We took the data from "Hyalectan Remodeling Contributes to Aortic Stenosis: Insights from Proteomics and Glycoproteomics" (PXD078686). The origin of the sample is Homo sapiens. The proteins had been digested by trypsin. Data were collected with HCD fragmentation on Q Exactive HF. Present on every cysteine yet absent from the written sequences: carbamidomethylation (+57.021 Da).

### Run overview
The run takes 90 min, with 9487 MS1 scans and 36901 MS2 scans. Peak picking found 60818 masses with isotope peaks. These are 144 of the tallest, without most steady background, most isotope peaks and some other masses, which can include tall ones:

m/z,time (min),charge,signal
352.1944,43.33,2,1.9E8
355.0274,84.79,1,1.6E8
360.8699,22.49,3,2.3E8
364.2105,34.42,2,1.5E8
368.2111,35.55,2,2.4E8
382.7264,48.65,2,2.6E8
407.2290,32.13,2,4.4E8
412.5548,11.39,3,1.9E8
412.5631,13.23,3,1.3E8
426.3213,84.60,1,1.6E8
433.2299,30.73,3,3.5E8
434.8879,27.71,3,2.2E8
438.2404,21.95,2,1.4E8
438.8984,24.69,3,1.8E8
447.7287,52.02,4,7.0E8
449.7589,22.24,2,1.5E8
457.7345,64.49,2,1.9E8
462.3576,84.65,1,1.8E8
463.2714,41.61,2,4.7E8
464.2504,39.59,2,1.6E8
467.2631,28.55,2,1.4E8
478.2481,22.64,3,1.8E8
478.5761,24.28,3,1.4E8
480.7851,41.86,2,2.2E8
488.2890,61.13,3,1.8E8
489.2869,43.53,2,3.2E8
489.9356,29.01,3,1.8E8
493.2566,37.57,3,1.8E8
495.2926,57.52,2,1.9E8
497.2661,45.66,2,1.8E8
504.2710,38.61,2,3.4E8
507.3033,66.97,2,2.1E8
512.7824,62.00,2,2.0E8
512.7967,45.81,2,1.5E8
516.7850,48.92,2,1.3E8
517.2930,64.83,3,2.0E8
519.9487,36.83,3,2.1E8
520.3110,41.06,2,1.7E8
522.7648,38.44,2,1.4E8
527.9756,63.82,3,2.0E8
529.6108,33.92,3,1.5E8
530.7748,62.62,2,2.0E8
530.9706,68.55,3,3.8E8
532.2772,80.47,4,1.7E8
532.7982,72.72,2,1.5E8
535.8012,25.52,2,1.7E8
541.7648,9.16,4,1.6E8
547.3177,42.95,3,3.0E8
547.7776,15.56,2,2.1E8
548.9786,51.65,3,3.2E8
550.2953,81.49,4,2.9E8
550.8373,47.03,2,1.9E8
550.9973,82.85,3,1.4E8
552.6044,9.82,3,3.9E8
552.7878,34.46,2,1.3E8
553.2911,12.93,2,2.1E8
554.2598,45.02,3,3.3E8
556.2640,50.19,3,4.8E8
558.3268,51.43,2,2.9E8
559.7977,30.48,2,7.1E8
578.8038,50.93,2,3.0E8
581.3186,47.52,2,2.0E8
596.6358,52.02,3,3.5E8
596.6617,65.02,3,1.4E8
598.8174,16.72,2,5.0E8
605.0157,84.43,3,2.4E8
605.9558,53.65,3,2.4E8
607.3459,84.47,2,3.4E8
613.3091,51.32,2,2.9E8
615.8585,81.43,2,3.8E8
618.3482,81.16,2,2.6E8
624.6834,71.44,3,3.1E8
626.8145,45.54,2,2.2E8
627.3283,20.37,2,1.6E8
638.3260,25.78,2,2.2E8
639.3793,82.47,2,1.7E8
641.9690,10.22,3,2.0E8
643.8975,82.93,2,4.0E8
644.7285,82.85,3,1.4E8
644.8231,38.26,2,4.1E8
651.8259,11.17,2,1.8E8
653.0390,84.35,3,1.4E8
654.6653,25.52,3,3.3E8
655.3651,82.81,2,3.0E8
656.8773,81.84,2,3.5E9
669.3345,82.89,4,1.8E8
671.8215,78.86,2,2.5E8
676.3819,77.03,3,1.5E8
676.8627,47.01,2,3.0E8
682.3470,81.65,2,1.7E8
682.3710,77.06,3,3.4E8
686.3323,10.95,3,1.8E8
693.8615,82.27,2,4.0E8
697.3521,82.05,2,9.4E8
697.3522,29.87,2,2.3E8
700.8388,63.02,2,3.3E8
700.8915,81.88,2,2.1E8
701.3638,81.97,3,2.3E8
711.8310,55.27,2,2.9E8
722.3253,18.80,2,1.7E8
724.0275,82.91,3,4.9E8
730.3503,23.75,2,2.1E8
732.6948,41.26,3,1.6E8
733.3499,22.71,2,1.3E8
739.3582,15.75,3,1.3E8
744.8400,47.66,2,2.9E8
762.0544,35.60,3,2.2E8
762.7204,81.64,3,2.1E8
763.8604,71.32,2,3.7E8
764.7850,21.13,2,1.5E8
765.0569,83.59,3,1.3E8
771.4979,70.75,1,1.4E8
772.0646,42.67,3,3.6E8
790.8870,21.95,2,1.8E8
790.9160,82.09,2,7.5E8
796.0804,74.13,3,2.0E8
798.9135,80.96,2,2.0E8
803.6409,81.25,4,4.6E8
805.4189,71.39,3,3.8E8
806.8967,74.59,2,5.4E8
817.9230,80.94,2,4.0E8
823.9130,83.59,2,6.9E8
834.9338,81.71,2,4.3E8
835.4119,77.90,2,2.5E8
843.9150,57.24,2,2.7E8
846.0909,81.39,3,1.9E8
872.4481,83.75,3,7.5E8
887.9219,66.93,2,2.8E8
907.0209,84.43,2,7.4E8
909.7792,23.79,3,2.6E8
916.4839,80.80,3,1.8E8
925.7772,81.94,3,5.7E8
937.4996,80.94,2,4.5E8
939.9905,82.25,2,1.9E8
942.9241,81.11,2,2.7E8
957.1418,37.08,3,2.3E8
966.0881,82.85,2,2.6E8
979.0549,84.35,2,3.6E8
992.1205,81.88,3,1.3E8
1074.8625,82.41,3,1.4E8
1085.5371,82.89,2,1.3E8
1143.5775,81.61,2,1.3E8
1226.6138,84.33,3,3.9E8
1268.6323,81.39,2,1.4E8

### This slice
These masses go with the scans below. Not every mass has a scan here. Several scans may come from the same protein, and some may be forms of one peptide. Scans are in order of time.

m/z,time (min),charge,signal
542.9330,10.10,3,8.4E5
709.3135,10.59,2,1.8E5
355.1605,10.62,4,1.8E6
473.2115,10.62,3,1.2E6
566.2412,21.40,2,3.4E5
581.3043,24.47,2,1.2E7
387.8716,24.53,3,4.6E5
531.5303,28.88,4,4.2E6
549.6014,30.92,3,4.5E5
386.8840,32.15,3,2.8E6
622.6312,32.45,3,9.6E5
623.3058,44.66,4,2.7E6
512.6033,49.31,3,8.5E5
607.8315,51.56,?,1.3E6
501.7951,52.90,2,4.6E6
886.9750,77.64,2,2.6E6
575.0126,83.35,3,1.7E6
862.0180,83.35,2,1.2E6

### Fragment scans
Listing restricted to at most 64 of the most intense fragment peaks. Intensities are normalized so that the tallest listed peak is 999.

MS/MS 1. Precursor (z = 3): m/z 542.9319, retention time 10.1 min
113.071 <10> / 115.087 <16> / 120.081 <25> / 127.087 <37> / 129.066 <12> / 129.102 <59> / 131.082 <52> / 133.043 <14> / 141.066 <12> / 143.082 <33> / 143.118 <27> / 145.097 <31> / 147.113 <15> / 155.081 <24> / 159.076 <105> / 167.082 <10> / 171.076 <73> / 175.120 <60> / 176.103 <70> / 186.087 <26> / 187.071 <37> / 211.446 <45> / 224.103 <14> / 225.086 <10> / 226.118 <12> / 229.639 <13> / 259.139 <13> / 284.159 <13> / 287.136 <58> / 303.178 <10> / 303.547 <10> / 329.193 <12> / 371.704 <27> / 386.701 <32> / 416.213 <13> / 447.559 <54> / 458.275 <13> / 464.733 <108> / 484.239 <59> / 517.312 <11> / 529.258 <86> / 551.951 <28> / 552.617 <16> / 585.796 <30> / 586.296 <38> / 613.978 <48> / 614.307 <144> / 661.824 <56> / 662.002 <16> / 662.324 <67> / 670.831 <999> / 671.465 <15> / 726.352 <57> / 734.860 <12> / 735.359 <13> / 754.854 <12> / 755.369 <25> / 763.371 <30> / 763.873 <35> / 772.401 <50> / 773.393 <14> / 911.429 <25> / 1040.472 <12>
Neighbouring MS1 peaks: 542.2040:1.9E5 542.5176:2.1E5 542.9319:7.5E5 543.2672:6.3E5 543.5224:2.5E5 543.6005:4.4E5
Peaks accounted for: 175.12 [y1], 586.30 [y6], 371.70 [y7++], 464.73 [y9++], 529.26 [y10++], 585.80 [y11++], 614.31 [y12++], 670.83 [y13++], 447.56 [y13+++], 734.86 [y14++], 763.37 [y15++], 159.08 [b2], 287.14 [b3], 911.43 [y9-NH3], 1040.47 [y10-NH3], 661.82 [y13-H2O++], 662.32 [y13-NH3++], 726.35 [y14-NH3++], 754.85 [y15-NH3++], 141.07 [b2-H2O], 131.08 [a2], 259.14 [a3], 127.09 [int. GP-CO], 143.08 [int. P(ox)G-CO], 155.08 [int. GP], 171.08 [int. P(ox)G], 186.09 [int. GQ], 187.07 [int. EG], 284.16 [int. P(ox)GL], 735.36 [y14++ isotope], 763.87 [y15++ isotope]
Top hit: TGQP(ox)GLEGERGPP(ox)GSR
Match confidence: 70%
From: Collagen alpha-3(V) chain (COL5A3, P25940), if the peptide is right

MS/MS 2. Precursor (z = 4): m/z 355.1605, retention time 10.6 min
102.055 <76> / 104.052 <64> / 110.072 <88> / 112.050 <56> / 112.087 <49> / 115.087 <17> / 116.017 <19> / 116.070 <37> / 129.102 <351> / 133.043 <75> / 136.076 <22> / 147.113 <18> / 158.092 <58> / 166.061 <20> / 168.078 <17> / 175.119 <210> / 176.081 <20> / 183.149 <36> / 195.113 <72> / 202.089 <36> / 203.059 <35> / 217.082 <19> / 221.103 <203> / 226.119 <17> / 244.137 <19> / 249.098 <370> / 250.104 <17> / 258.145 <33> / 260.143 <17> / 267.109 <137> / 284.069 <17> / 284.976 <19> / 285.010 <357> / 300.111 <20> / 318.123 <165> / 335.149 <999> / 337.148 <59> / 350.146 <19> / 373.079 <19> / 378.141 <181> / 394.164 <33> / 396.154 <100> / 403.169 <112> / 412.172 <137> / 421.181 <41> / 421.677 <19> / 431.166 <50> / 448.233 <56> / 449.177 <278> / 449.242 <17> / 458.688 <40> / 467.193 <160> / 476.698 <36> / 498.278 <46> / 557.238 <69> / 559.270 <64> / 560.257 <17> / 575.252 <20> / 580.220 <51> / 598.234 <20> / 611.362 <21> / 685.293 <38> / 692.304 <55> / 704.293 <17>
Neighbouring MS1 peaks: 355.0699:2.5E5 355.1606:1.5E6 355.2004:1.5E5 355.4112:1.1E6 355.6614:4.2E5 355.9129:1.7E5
Peaks accounted for: 175.12 [y1], 335.15 [y2], 168.08 [y2++], 448.23 [y3], 692.30 [y5], 267.11 [b2], 396.15 [b3], 467.19 [b4], 598.23 [b5], 421.18 [b7++], 158.09 [y1-NH3], 318.12 [y2-NH3], 559.27 [y4-H2O], 560.26 [y4-NH3], 249.10 [b2-H2O], 378.14 [b3-H2O], 449.18 [b4-H2O], 580.22 [b5-H2O], 412.17 [b7-H2O++], 476.70 [b8-H2O++], 102.06 [a1], 260.14 [int. MK], 104.05 [immonium M], 110.07 [immonium H], 112.09 [immonium R-NH3], 133.04 [immonium C(cam)]
Top hit: EHEAMKDELCR
Match confidence: 99%
From: Microfibrillar-associated protein 5 (MFAP5, Q13361)

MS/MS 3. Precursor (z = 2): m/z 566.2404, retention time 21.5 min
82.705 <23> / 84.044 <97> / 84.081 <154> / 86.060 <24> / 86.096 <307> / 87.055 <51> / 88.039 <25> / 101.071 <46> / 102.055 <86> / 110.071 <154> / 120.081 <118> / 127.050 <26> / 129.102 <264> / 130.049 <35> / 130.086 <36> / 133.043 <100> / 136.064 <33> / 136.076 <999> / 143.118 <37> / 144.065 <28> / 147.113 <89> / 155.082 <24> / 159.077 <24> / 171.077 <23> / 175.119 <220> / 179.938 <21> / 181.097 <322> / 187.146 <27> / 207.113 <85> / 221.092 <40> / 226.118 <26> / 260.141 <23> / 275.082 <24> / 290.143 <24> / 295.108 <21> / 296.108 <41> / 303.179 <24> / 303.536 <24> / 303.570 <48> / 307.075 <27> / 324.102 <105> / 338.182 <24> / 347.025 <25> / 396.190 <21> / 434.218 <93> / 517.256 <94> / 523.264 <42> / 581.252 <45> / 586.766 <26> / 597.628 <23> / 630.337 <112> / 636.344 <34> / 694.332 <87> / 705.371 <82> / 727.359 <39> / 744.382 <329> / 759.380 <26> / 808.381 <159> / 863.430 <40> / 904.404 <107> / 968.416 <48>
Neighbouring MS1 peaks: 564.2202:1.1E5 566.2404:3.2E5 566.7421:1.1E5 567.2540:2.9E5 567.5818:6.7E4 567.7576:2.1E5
Peaks accounted for: 175.12 [y1], 303.18 [y2], 434.22 [y3], 581.25 [y4], 694.33 [y5], 808.38 [y6], 968.42 [y7], 324.10 [b2], 517.26 [y4-CH4SO], 630.34 [y5-CH4SO], 744.38 [y6-CH4SO], 296.11 [a2], 84.04 [immonium Q-NH3], 86.10 [immonium L/I], 87.06 [immonium N], 101.07 [immonium Q], 133.04 [immonium C(cam)], 136.08 [immonium Y]
Top hit: YCNLM(ox)MQR
Match confidence: 98%
From: Ribonuclease 4 (RNASE4, P34096)

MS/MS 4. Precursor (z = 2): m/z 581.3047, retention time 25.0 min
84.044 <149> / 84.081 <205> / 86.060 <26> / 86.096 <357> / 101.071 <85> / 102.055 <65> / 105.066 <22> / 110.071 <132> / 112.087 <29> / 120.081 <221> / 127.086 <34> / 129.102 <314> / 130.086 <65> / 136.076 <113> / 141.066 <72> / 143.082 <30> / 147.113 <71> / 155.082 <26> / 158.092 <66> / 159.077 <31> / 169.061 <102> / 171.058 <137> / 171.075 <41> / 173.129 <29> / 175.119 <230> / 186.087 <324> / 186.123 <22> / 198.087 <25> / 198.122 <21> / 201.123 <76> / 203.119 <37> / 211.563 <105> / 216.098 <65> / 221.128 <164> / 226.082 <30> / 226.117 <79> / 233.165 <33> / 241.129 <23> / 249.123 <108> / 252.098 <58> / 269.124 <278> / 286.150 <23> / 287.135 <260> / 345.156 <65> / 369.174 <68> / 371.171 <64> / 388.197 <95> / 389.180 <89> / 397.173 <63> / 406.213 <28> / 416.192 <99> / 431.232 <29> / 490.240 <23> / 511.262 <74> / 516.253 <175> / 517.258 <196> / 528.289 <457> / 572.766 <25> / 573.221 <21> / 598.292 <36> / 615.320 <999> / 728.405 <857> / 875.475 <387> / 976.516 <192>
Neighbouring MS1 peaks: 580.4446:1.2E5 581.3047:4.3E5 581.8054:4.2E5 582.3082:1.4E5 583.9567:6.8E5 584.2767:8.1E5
Peaks accounted for: 175.12 [y1], 431.23 [y3], 528.29 [y4], 615.32 [y5], 728.41 [y6], 875.48 [y7], 976.52 [y8], 186.09 [b2], 287.14 [b3], 286.15 [y2-NH3], 511.26 [y4-NH3], 598.29 [y5-NH3], 169.06 [b2-NH3], 269.12 [b3-H2O], 416.19 [b4-H2O], 158.09 [a2], 173.13 [int. IS-CO], 198.09 [int. NT-H2O], 198.12 [int. PQ-CO], 201.12 [int. IS], 216.10 [int. NT], 221.13 [int. TF-CO], 226.12 [int. PQ], 249.12 [int. TF], 84.04 [immonium Q-NH3], 86.10 [immonium L/I], 101.07 [immonium Q], 112.09 [immonium R-NH3], 120.08 [immonium F]
Top hit: ANTFISPQQR
Match confidence: 99%
From: Matrix Gla protein (MGP, P08493)

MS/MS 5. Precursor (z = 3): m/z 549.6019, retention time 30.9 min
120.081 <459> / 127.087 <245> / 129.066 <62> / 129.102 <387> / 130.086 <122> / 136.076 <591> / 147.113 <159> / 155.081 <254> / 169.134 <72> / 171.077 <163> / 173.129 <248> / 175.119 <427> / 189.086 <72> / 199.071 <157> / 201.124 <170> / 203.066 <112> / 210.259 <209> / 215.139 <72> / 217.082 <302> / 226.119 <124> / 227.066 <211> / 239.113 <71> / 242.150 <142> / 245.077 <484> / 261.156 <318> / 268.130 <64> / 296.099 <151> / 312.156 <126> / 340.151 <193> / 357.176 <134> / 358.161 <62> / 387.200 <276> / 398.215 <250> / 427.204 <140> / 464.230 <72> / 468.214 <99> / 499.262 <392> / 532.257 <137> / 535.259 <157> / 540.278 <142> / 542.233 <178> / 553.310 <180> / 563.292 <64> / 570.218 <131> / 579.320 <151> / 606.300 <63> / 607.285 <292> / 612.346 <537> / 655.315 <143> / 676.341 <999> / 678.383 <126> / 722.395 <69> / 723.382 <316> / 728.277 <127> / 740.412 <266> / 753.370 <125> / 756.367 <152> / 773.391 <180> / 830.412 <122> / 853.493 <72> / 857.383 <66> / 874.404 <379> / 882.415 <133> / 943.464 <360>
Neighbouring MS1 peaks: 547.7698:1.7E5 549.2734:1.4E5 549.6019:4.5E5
Peaks accounted for: 175.12 [y1], 563.29 [y5], 676.34 [y6], 773.39 [y7], 387.20 [y7++], 830.41 [y8], 943.46 [y9], 155.08 [b2], 268.13 [b3], 607.29 [b7], 874.40 [b10], 756.37 [y7-NH3], 532.26 [b6-H2O], 857.38 [b10-NH3], 127.09 [a2], 120.08 [immonium F]
Top hit: GPP(ox)GPQGPP(ox)GPP(ox)GPSFR
Match confidence: 65%
From: Collagen alpha-1(XVIII) chain (COL18A1, P39060), if the peptide is right

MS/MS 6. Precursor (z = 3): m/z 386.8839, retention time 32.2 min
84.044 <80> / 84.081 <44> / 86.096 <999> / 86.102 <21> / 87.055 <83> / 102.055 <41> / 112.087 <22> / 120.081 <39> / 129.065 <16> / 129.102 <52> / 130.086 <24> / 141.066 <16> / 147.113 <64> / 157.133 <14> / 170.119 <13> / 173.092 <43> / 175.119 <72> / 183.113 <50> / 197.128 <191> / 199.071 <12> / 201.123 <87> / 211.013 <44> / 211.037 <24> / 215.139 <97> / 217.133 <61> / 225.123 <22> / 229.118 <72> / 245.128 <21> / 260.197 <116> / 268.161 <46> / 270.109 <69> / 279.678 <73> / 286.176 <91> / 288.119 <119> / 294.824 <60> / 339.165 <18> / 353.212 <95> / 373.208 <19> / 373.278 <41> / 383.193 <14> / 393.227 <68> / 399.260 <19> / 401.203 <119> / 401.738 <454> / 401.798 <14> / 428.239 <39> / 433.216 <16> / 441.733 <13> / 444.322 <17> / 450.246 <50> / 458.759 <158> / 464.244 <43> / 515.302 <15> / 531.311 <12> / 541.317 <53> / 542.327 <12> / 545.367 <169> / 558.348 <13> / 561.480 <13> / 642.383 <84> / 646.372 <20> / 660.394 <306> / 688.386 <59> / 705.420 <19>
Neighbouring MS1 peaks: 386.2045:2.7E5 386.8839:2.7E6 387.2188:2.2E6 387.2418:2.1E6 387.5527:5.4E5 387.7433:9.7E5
Peaks accounted for: 175.12 [y1], 558.35 [y4], 279.68 [y4++], 705.42 [y5], 353.21 [y5++], 401.74 [y6++], 268.16 [y6+++], 458.76 [y7++], 515.30 [y8++], 428.24 [y3-NH3], 541.32 [y4-NH3], 688.39 [y5-NH3], 393.23 [y6-NH3++], 450.25 [y7-NH3++], 225.12 [b2-H2O], 339.17 [b3-H2O], 102.06 [a1], 215.14 [a2], 217.13 [int. PF-CO], 245.13 [int. PF], 84.04 [immonium E-H2O], 86.10 [immonium L/I], 87.06 [immonium N], 112.09 [immonium R-NH3], 120.08 [immonium F]
Top hit: ELNPFINRR
Match confidence: 99%
From: Matrix Gla protein (MGP, P08493)

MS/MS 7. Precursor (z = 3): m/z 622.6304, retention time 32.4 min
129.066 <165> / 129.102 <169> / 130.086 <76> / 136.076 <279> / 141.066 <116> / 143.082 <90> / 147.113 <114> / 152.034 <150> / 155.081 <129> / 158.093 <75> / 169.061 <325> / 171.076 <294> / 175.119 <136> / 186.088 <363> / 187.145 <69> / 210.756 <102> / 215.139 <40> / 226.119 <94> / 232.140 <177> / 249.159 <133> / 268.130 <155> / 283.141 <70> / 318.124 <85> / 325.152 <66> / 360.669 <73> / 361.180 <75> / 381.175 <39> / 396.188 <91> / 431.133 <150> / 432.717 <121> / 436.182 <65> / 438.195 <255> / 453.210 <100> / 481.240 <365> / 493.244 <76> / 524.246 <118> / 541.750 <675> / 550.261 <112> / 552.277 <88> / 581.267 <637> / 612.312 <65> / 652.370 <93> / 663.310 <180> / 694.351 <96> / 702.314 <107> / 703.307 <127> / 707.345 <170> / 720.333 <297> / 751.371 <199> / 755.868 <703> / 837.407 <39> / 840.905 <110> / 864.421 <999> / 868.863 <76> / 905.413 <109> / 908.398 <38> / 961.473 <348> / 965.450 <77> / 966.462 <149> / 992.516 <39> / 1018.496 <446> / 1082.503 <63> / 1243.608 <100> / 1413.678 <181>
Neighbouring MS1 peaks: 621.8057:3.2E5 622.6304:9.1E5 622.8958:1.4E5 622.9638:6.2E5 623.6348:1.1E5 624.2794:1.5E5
Peaks accounted for: 175.12 [y1], 232.14 [y2], 361.18 [y3], 524.25 [y4], 581.27 [y5], 694.35 [y6], 751.37 [y7], 864.42 [y8], 432.72 [y8++], 961.47 [y9], 481.24 [y9++], 1018.50 [y10], 1243.61 [y12], 1413.68 [y14], 707.35 [y14++], 755.87 [y15++], 840.91 [y17++], 186.09 [b2], 453.21 [b5], 720.33 [b8], 905.41 [b10], 169.06 [b2-NH3], 436.18 [b5-NH3], 702.31 [b8-H2O], 703.31 [b8-NH3], 158.09 [a2], 143.08 [int. P(ox)G-CO], 155.08 [int. GP], 171.08 [int. P(ox)G], 226.12 [int. PQ], 268.13 [int. P(ox)GP], 283.14 [int. GPQ], 325.15 [int. GPP(ox)G], 381.18 [int. P(ox)GPP(ox)], 396.19 [int. QP(ox)GP], 493.24 [int. PP(ox)GPQ], 550.26 [int. PP(ox)GPQG], 136.08 [immonium Y]
Top hit: GQP(ox)GPP(ox)GPQGPP(ox)GIGYEGR
Match confidence: 65%
From: Collagen alpha-1(XVIII) chain (COL18A1, P39060), if the peptide is right

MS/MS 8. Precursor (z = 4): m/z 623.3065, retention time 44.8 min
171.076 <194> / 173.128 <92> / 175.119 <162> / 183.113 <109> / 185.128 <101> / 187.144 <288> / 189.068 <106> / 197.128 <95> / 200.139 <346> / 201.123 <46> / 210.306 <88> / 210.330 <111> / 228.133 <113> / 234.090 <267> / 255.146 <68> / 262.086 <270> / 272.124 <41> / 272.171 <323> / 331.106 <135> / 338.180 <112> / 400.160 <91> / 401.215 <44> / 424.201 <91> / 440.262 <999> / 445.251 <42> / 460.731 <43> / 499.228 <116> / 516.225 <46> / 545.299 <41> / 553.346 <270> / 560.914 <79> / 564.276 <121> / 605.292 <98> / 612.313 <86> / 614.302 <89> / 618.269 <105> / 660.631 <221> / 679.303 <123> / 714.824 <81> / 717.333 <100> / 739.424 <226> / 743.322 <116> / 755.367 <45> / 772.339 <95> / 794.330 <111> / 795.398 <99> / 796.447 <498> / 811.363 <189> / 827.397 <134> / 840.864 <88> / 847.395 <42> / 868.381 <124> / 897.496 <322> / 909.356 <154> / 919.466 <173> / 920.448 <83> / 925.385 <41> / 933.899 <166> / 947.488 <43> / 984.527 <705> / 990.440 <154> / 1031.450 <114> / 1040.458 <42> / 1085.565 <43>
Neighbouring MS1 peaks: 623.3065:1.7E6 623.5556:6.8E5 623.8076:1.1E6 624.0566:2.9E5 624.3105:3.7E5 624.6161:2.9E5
Peaks accounted for: 175.12 [y1], 338.18 [y5++], 847.40 [y7], 424.20 [y7++], 714.82 [y12++], 772.34 [y13++], 840.86 [y14++], 560.91 [y14+++], 933.90 [y16++], 990.44 [y17++], 660.63 [y17+++], 717.33 [y19+++], 228.13 [b2], 925.39 [y16-NH3++], 1031.45 [y18-NH3++], 200.14 [a2]
Top hit: NLIAVLGEHDLSEHDGDEQSRR
Match confidence: 90%
From: Coagulation factor VII (F7, P08709)

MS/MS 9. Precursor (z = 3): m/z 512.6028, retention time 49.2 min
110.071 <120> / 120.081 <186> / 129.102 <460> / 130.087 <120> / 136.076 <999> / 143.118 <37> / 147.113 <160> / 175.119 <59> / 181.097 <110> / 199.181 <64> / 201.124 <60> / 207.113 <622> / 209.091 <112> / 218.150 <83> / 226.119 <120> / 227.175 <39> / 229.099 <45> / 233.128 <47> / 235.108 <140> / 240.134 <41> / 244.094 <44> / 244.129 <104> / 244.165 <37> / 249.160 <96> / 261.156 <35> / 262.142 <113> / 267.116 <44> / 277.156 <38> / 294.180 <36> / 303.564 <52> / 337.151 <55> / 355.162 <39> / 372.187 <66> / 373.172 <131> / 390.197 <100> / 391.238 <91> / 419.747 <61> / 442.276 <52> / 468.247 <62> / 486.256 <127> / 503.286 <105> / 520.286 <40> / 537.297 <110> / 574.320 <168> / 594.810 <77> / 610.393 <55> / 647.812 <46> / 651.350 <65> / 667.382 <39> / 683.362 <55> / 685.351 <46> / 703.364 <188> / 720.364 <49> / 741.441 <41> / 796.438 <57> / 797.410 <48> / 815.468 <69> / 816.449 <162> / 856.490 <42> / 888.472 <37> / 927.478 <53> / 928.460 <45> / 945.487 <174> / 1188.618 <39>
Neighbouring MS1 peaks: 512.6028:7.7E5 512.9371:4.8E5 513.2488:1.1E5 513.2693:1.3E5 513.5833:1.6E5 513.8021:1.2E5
Peaks accounted for: 147.11 [y1], 262.14 [y2], 390.20 [y3], 503.29 [y4], 574.32 [y5], 703.36 [y6], 816.45 [y7], 945.49 [y8], 537.30 [y9++], 1188.62 [y10], 594.81 [y10++], 651.35 [y11++], 235.11 [b2], 720.36 [b6], 129.10 [y1-H2O], 130.09 [y1-NH3], 244.13 [y2-H2O], 372.19 [y3-H2O], 373.17 [y3-NH3], 486.26 [y4-NH3], 685.35 [y6-H2O], 927.48 [y8-H2O], 928.46 [y8-NH3], 207.11 [a2], 244.09 [int. QD], 249.16 [int. YI-CO], 277.16 [int. YI], 136.08 [immonium Y]
Top hit: AYIDKEIEALQDK
Match confidence: 99%
From: Extracellular sulfatase Sulf-1 (SULF1, Q8IWU6)

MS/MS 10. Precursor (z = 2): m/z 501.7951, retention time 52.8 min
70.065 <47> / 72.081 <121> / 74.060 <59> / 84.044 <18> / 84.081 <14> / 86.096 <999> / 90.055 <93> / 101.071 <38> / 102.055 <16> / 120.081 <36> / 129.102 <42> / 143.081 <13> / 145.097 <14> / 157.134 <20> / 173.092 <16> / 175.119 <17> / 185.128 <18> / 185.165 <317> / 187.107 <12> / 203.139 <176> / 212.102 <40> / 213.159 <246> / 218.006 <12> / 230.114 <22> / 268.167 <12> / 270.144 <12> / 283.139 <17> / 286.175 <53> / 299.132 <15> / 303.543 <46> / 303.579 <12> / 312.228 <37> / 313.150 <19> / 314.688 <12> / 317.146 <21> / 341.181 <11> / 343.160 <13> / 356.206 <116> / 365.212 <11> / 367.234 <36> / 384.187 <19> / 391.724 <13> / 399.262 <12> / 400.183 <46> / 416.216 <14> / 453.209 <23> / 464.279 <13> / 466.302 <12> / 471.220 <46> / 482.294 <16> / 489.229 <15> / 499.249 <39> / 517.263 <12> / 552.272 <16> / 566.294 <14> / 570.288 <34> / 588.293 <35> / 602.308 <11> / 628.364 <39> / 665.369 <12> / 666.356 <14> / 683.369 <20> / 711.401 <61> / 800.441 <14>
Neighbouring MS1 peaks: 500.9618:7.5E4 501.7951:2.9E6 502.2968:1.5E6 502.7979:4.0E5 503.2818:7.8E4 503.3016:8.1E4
Peaks accounted for: 90.06 [y1], 203.14 [y2], 213.16 [b2], 312.23 [b3], 399.26 [b4], 628.36 [b6], 800.44 [b8], 185.13 [y2-H2O], 482.29 [b5-H2O], 711.40 [b7-H2O], 185.17 [a2], 145.10 [int. TA-CO], 173.09 [int. TA], 187.11 [int. VS], 212.10 [int. TQ-H2O], 230.11 [int. TQ], 268.17 [int. VVS-H2O], 286.18 [int. VVS], 299.13 [int. STQ-H2O], 317.15 [int. STQ], 416.22 [int. VSTQ], 72.08 [immonium V], 74.06 [immonium T], 84.04 [immonium Q-NH3], 86.10 [immonium L/I], 101.07 [immonium Q]
Top hit: LVVSTQTALA
Match confidence: 80%
From: Albumin (ALB, P02769, Bos taurus), a common contaminant, if the peptide is right

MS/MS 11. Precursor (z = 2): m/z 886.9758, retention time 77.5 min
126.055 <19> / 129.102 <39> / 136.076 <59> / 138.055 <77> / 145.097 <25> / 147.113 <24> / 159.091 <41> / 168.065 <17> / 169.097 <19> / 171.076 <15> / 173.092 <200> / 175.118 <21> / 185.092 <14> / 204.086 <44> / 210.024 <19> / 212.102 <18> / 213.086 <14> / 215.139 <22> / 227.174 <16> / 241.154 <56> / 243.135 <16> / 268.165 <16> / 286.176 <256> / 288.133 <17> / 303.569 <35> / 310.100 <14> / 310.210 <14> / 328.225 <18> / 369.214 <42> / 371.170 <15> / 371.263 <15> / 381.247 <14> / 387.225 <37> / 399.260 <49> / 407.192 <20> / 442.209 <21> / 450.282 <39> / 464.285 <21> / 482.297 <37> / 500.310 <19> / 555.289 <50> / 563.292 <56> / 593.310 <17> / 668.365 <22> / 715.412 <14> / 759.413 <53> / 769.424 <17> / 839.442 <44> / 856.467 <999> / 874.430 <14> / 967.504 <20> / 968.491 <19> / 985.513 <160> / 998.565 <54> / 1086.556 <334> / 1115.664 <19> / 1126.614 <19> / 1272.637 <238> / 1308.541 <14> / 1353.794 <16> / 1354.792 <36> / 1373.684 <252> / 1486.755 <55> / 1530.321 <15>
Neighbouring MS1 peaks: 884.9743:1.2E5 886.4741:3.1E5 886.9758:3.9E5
Peaks accounted for: no assignments
Top hit: unassigned

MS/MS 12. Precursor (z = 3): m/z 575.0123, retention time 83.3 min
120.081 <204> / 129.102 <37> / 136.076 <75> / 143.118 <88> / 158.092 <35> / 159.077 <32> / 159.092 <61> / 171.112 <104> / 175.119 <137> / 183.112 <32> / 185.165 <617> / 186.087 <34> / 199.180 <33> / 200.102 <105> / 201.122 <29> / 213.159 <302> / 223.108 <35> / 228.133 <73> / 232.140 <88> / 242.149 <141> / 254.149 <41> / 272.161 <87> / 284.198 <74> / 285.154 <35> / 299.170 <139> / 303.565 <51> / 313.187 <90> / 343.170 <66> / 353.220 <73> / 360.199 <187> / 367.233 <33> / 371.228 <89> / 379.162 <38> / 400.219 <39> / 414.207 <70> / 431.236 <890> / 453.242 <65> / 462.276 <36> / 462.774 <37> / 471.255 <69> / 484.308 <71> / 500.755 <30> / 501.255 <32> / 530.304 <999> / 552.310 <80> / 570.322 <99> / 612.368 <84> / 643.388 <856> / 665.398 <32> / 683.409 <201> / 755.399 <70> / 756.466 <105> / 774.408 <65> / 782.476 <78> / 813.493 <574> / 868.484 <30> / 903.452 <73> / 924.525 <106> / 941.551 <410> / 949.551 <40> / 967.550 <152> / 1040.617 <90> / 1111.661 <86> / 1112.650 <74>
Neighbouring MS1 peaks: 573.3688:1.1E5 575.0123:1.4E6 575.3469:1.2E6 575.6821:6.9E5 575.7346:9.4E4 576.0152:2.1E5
Peaks accounted for: 175.12 [y1], 232.14 [y2], 360.20 [y3], 431.24 [y4], 530.30 [y5], 643.39 [y6], 756.47 [y7], 813.49 [y8], 941.55 [y9], 1040.62 [y10], 1111.66 [y11], 213.16 [b2], 371.23 [b4], 484.31 [b5], 612.37 [b6], 683.41 [b7], 782.48 [b8], 967.55 [b10], 158.09 [y1-NH3], 343.17 [y3-NH3], 414.21 [y4-NH3], 924.53 [y9-NH3], 353.22 [b4-H2O], 665.40 [b7-H2O], 949.55 [b10-H2O], 185.17 [a2], 143.12 [int. AV-CO], 159.08 [int. SA], 171.11 [int. AV], 183.11 [int. LS-H2O], 186.09 [int. QG], 200.10 [int. QA], 201.12 [int. LS], 228.13 [int. VQ], 242.15 [int. LQ], 254.15 [int. LSA-H2O], 272.16 [int. LSA], 284.20 [int. GLL], 285.15 [int. VQG], 299.17 [int. QAV], 313.19 [int. ALQ], 400.22 [int. SALQ]
Top hit: VLSALQAVQGLLVAQGR
Match confidence: 99%
From: Angiotensinogen (AGT, P01019)

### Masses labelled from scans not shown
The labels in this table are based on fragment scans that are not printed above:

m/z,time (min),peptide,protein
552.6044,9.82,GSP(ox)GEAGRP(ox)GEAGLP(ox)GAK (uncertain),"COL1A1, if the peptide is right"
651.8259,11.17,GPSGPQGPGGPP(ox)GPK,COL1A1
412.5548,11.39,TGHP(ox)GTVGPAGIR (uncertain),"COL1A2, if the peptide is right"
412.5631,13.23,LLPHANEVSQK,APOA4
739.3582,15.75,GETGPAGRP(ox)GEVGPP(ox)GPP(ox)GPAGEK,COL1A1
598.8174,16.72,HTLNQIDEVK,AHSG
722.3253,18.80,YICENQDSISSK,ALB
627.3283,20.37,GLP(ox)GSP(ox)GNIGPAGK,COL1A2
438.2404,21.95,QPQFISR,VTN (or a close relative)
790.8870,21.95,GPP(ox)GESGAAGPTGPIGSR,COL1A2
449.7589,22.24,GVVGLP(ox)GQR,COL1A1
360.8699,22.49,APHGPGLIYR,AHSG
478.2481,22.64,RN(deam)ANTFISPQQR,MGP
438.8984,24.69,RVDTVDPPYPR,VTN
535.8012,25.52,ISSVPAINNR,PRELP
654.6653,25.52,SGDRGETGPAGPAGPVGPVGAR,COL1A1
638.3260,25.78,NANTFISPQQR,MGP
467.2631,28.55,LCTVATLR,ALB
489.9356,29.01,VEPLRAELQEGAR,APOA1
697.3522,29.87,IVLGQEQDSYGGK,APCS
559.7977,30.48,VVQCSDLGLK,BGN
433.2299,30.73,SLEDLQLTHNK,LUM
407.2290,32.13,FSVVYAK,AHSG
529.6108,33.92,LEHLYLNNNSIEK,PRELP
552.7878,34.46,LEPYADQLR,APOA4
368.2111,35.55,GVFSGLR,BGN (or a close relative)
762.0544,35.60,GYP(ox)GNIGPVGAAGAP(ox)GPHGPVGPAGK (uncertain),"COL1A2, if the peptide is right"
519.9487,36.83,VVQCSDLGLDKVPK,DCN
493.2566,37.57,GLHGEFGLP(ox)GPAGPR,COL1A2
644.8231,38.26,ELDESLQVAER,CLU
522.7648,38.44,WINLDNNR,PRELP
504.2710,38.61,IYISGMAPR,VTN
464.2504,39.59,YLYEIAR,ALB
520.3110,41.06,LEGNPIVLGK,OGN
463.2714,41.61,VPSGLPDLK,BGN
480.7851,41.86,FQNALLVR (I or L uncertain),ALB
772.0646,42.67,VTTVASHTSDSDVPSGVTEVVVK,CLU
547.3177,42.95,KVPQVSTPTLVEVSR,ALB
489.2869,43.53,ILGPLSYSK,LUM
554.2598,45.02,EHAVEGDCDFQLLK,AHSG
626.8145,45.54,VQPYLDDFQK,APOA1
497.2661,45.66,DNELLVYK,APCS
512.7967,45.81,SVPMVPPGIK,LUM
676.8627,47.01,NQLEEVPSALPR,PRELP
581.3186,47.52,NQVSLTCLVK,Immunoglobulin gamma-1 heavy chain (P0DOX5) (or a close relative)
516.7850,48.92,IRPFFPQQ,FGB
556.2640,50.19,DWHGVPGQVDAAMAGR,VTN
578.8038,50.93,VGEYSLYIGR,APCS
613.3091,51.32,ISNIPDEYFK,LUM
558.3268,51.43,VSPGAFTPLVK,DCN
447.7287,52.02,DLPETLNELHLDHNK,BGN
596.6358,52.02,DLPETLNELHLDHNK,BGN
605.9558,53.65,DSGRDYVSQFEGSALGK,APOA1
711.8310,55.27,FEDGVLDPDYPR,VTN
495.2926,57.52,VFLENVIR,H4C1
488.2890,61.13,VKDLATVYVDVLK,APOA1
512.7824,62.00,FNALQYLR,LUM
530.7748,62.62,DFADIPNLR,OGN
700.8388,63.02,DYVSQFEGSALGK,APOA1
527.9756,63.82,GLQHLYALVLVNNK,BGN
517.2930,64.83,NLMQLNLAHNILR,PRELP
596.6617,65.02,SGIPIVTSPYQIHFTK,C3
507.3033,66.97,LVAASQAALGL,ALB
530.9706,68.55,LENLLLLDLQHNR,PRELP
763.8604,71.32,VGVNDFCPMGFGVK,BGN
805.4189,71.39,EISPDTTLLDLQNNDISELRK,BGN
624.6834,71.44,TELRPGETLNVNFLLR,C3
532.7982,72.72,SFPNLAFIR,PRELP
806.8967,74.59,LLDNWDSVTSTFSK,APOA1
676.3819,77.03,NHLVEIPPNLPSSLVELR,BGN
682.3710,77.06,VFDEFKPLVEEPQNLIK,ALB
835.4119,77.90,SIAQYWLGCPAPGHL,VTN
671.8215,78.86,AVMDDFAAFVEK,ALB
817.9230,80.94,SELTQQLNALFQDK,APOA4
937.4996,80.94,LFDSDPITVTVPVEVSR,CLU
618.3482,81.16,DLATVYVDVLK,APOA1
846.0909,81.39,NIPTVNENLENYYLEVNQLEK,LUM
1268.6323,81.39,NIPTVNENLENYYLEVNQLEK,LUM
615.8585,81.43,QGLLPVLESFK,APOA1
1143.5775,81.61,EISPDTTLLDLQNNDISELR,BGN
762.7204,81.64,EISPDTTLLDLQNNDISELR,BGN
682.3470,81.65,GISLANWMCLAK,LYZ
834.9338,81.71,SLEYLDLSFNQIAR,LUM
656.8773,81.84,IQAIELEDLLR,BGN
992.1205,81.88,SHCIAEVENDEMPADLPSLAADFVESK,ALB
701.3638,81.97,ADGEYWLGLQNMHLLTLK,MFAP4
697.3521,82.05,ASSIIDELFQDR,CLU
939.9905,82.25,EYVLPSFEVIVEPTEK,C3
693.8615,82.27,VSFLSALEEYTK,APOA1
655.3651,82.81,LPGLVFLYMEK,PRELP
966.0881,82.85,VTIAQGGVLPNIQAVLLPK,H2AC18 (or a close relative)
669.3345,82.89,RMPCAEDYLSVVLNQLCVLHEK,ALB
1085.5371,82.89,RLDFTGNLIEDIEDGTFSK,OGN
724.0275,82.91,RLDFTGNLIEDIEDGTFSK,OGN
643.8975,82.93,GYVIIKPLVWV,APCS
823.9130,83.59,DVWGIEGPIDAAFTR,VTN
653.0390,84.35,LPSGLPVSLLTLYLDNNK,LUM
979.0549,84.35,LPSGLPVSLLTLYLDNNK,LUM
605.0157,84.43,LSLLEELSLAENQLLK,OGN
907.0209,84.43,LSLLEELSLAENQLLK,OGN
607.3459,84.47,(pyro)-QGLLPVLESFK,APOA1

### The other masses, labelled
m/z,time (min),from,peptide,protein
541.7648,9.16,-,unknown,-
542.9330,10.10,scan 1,TGQP(ox)GLEGERGPP(ox)GSR (uncertain),"COL5A3, if the peptide is right"
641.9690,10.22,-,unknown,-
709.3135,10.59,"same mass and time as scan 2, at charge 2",EHEAMKDELCR,MFAP5
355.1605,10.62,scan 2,EHEAMKDELCR,MFAP5
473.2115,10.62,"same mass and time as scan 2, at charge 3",EHEAMKDELCR,MFAP5
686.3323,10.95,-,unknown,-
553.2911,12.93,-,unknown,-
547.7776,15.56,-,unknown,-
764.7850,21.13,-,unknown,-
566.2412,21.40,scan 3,YCNLM(ox)MQR,RNASE4
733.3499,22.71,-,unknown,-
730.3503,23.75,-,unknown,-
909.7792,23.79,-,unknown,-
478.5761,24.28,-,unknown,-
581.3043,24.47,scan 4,ANTFISPQQR,MGP
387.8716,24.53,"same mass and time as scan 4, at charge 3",ANTFISPQQR,MGP
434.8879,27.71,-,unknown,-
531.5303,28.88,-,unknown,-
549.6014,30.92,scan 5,GPP(ox)GPQGPP(ox)GPP(ox)GPSFR (uncertain),"COL18A1, if the peptide is right"
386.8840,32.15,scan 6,ELNPFINRR,MGP
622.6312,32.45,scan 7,GQP(ox)GPP(ox)GPQGPP(ox)GIGYEGR (uncertain),"COL18A1, if the peptide is right"
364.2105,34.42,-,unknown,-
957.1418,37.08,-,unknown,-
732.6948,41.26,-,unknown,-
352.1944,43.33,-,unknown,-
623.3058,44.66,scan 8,NLIAVLGEHDLSEHDGDEQSRR,F7
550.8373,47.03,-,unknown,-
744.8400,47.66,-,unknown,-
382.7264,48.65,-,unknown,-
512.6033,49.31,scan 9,AYIDKEIEALQDK,SULF1
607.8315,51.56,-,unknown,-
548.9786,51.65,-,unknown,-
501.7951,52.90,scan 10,LVVSTQTALA (uncertain),"ALB of Bos taurus, a contaminant, if the peptide is right"
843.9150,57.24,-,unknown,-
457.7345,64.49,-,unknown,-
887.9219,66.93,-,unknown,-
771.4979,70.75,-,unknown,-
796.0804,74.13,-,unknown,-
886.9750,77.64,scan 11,unknown,-
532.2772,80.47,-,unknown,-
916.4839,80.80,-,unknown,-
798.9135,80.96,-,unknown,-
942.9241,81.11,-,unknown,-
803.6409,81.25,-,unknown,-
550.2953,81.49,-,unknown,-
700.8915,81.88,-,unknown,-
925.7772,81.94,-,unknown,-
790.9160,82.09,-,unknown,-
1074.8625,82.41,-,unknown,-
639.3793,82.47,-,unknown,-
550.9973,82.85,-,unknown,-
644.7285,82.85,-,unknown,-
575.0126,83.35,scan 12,VLSALQAVQGLLVAQGR,AGT
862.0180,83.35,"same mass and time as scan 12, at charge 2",VLSALQAVQGLLVAQGR,AGT
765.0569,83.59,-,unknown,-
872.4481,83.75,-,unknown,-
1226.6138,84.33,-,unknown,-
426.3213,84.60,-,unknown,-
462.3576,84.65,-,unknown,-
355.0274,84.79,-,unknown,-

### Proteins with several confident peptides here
- Scans 4 and 6: 2 peptides of Matrix Gla protein (MGP, P08493). These scans cover residues 30-38 and 40-49 of its 103 residues.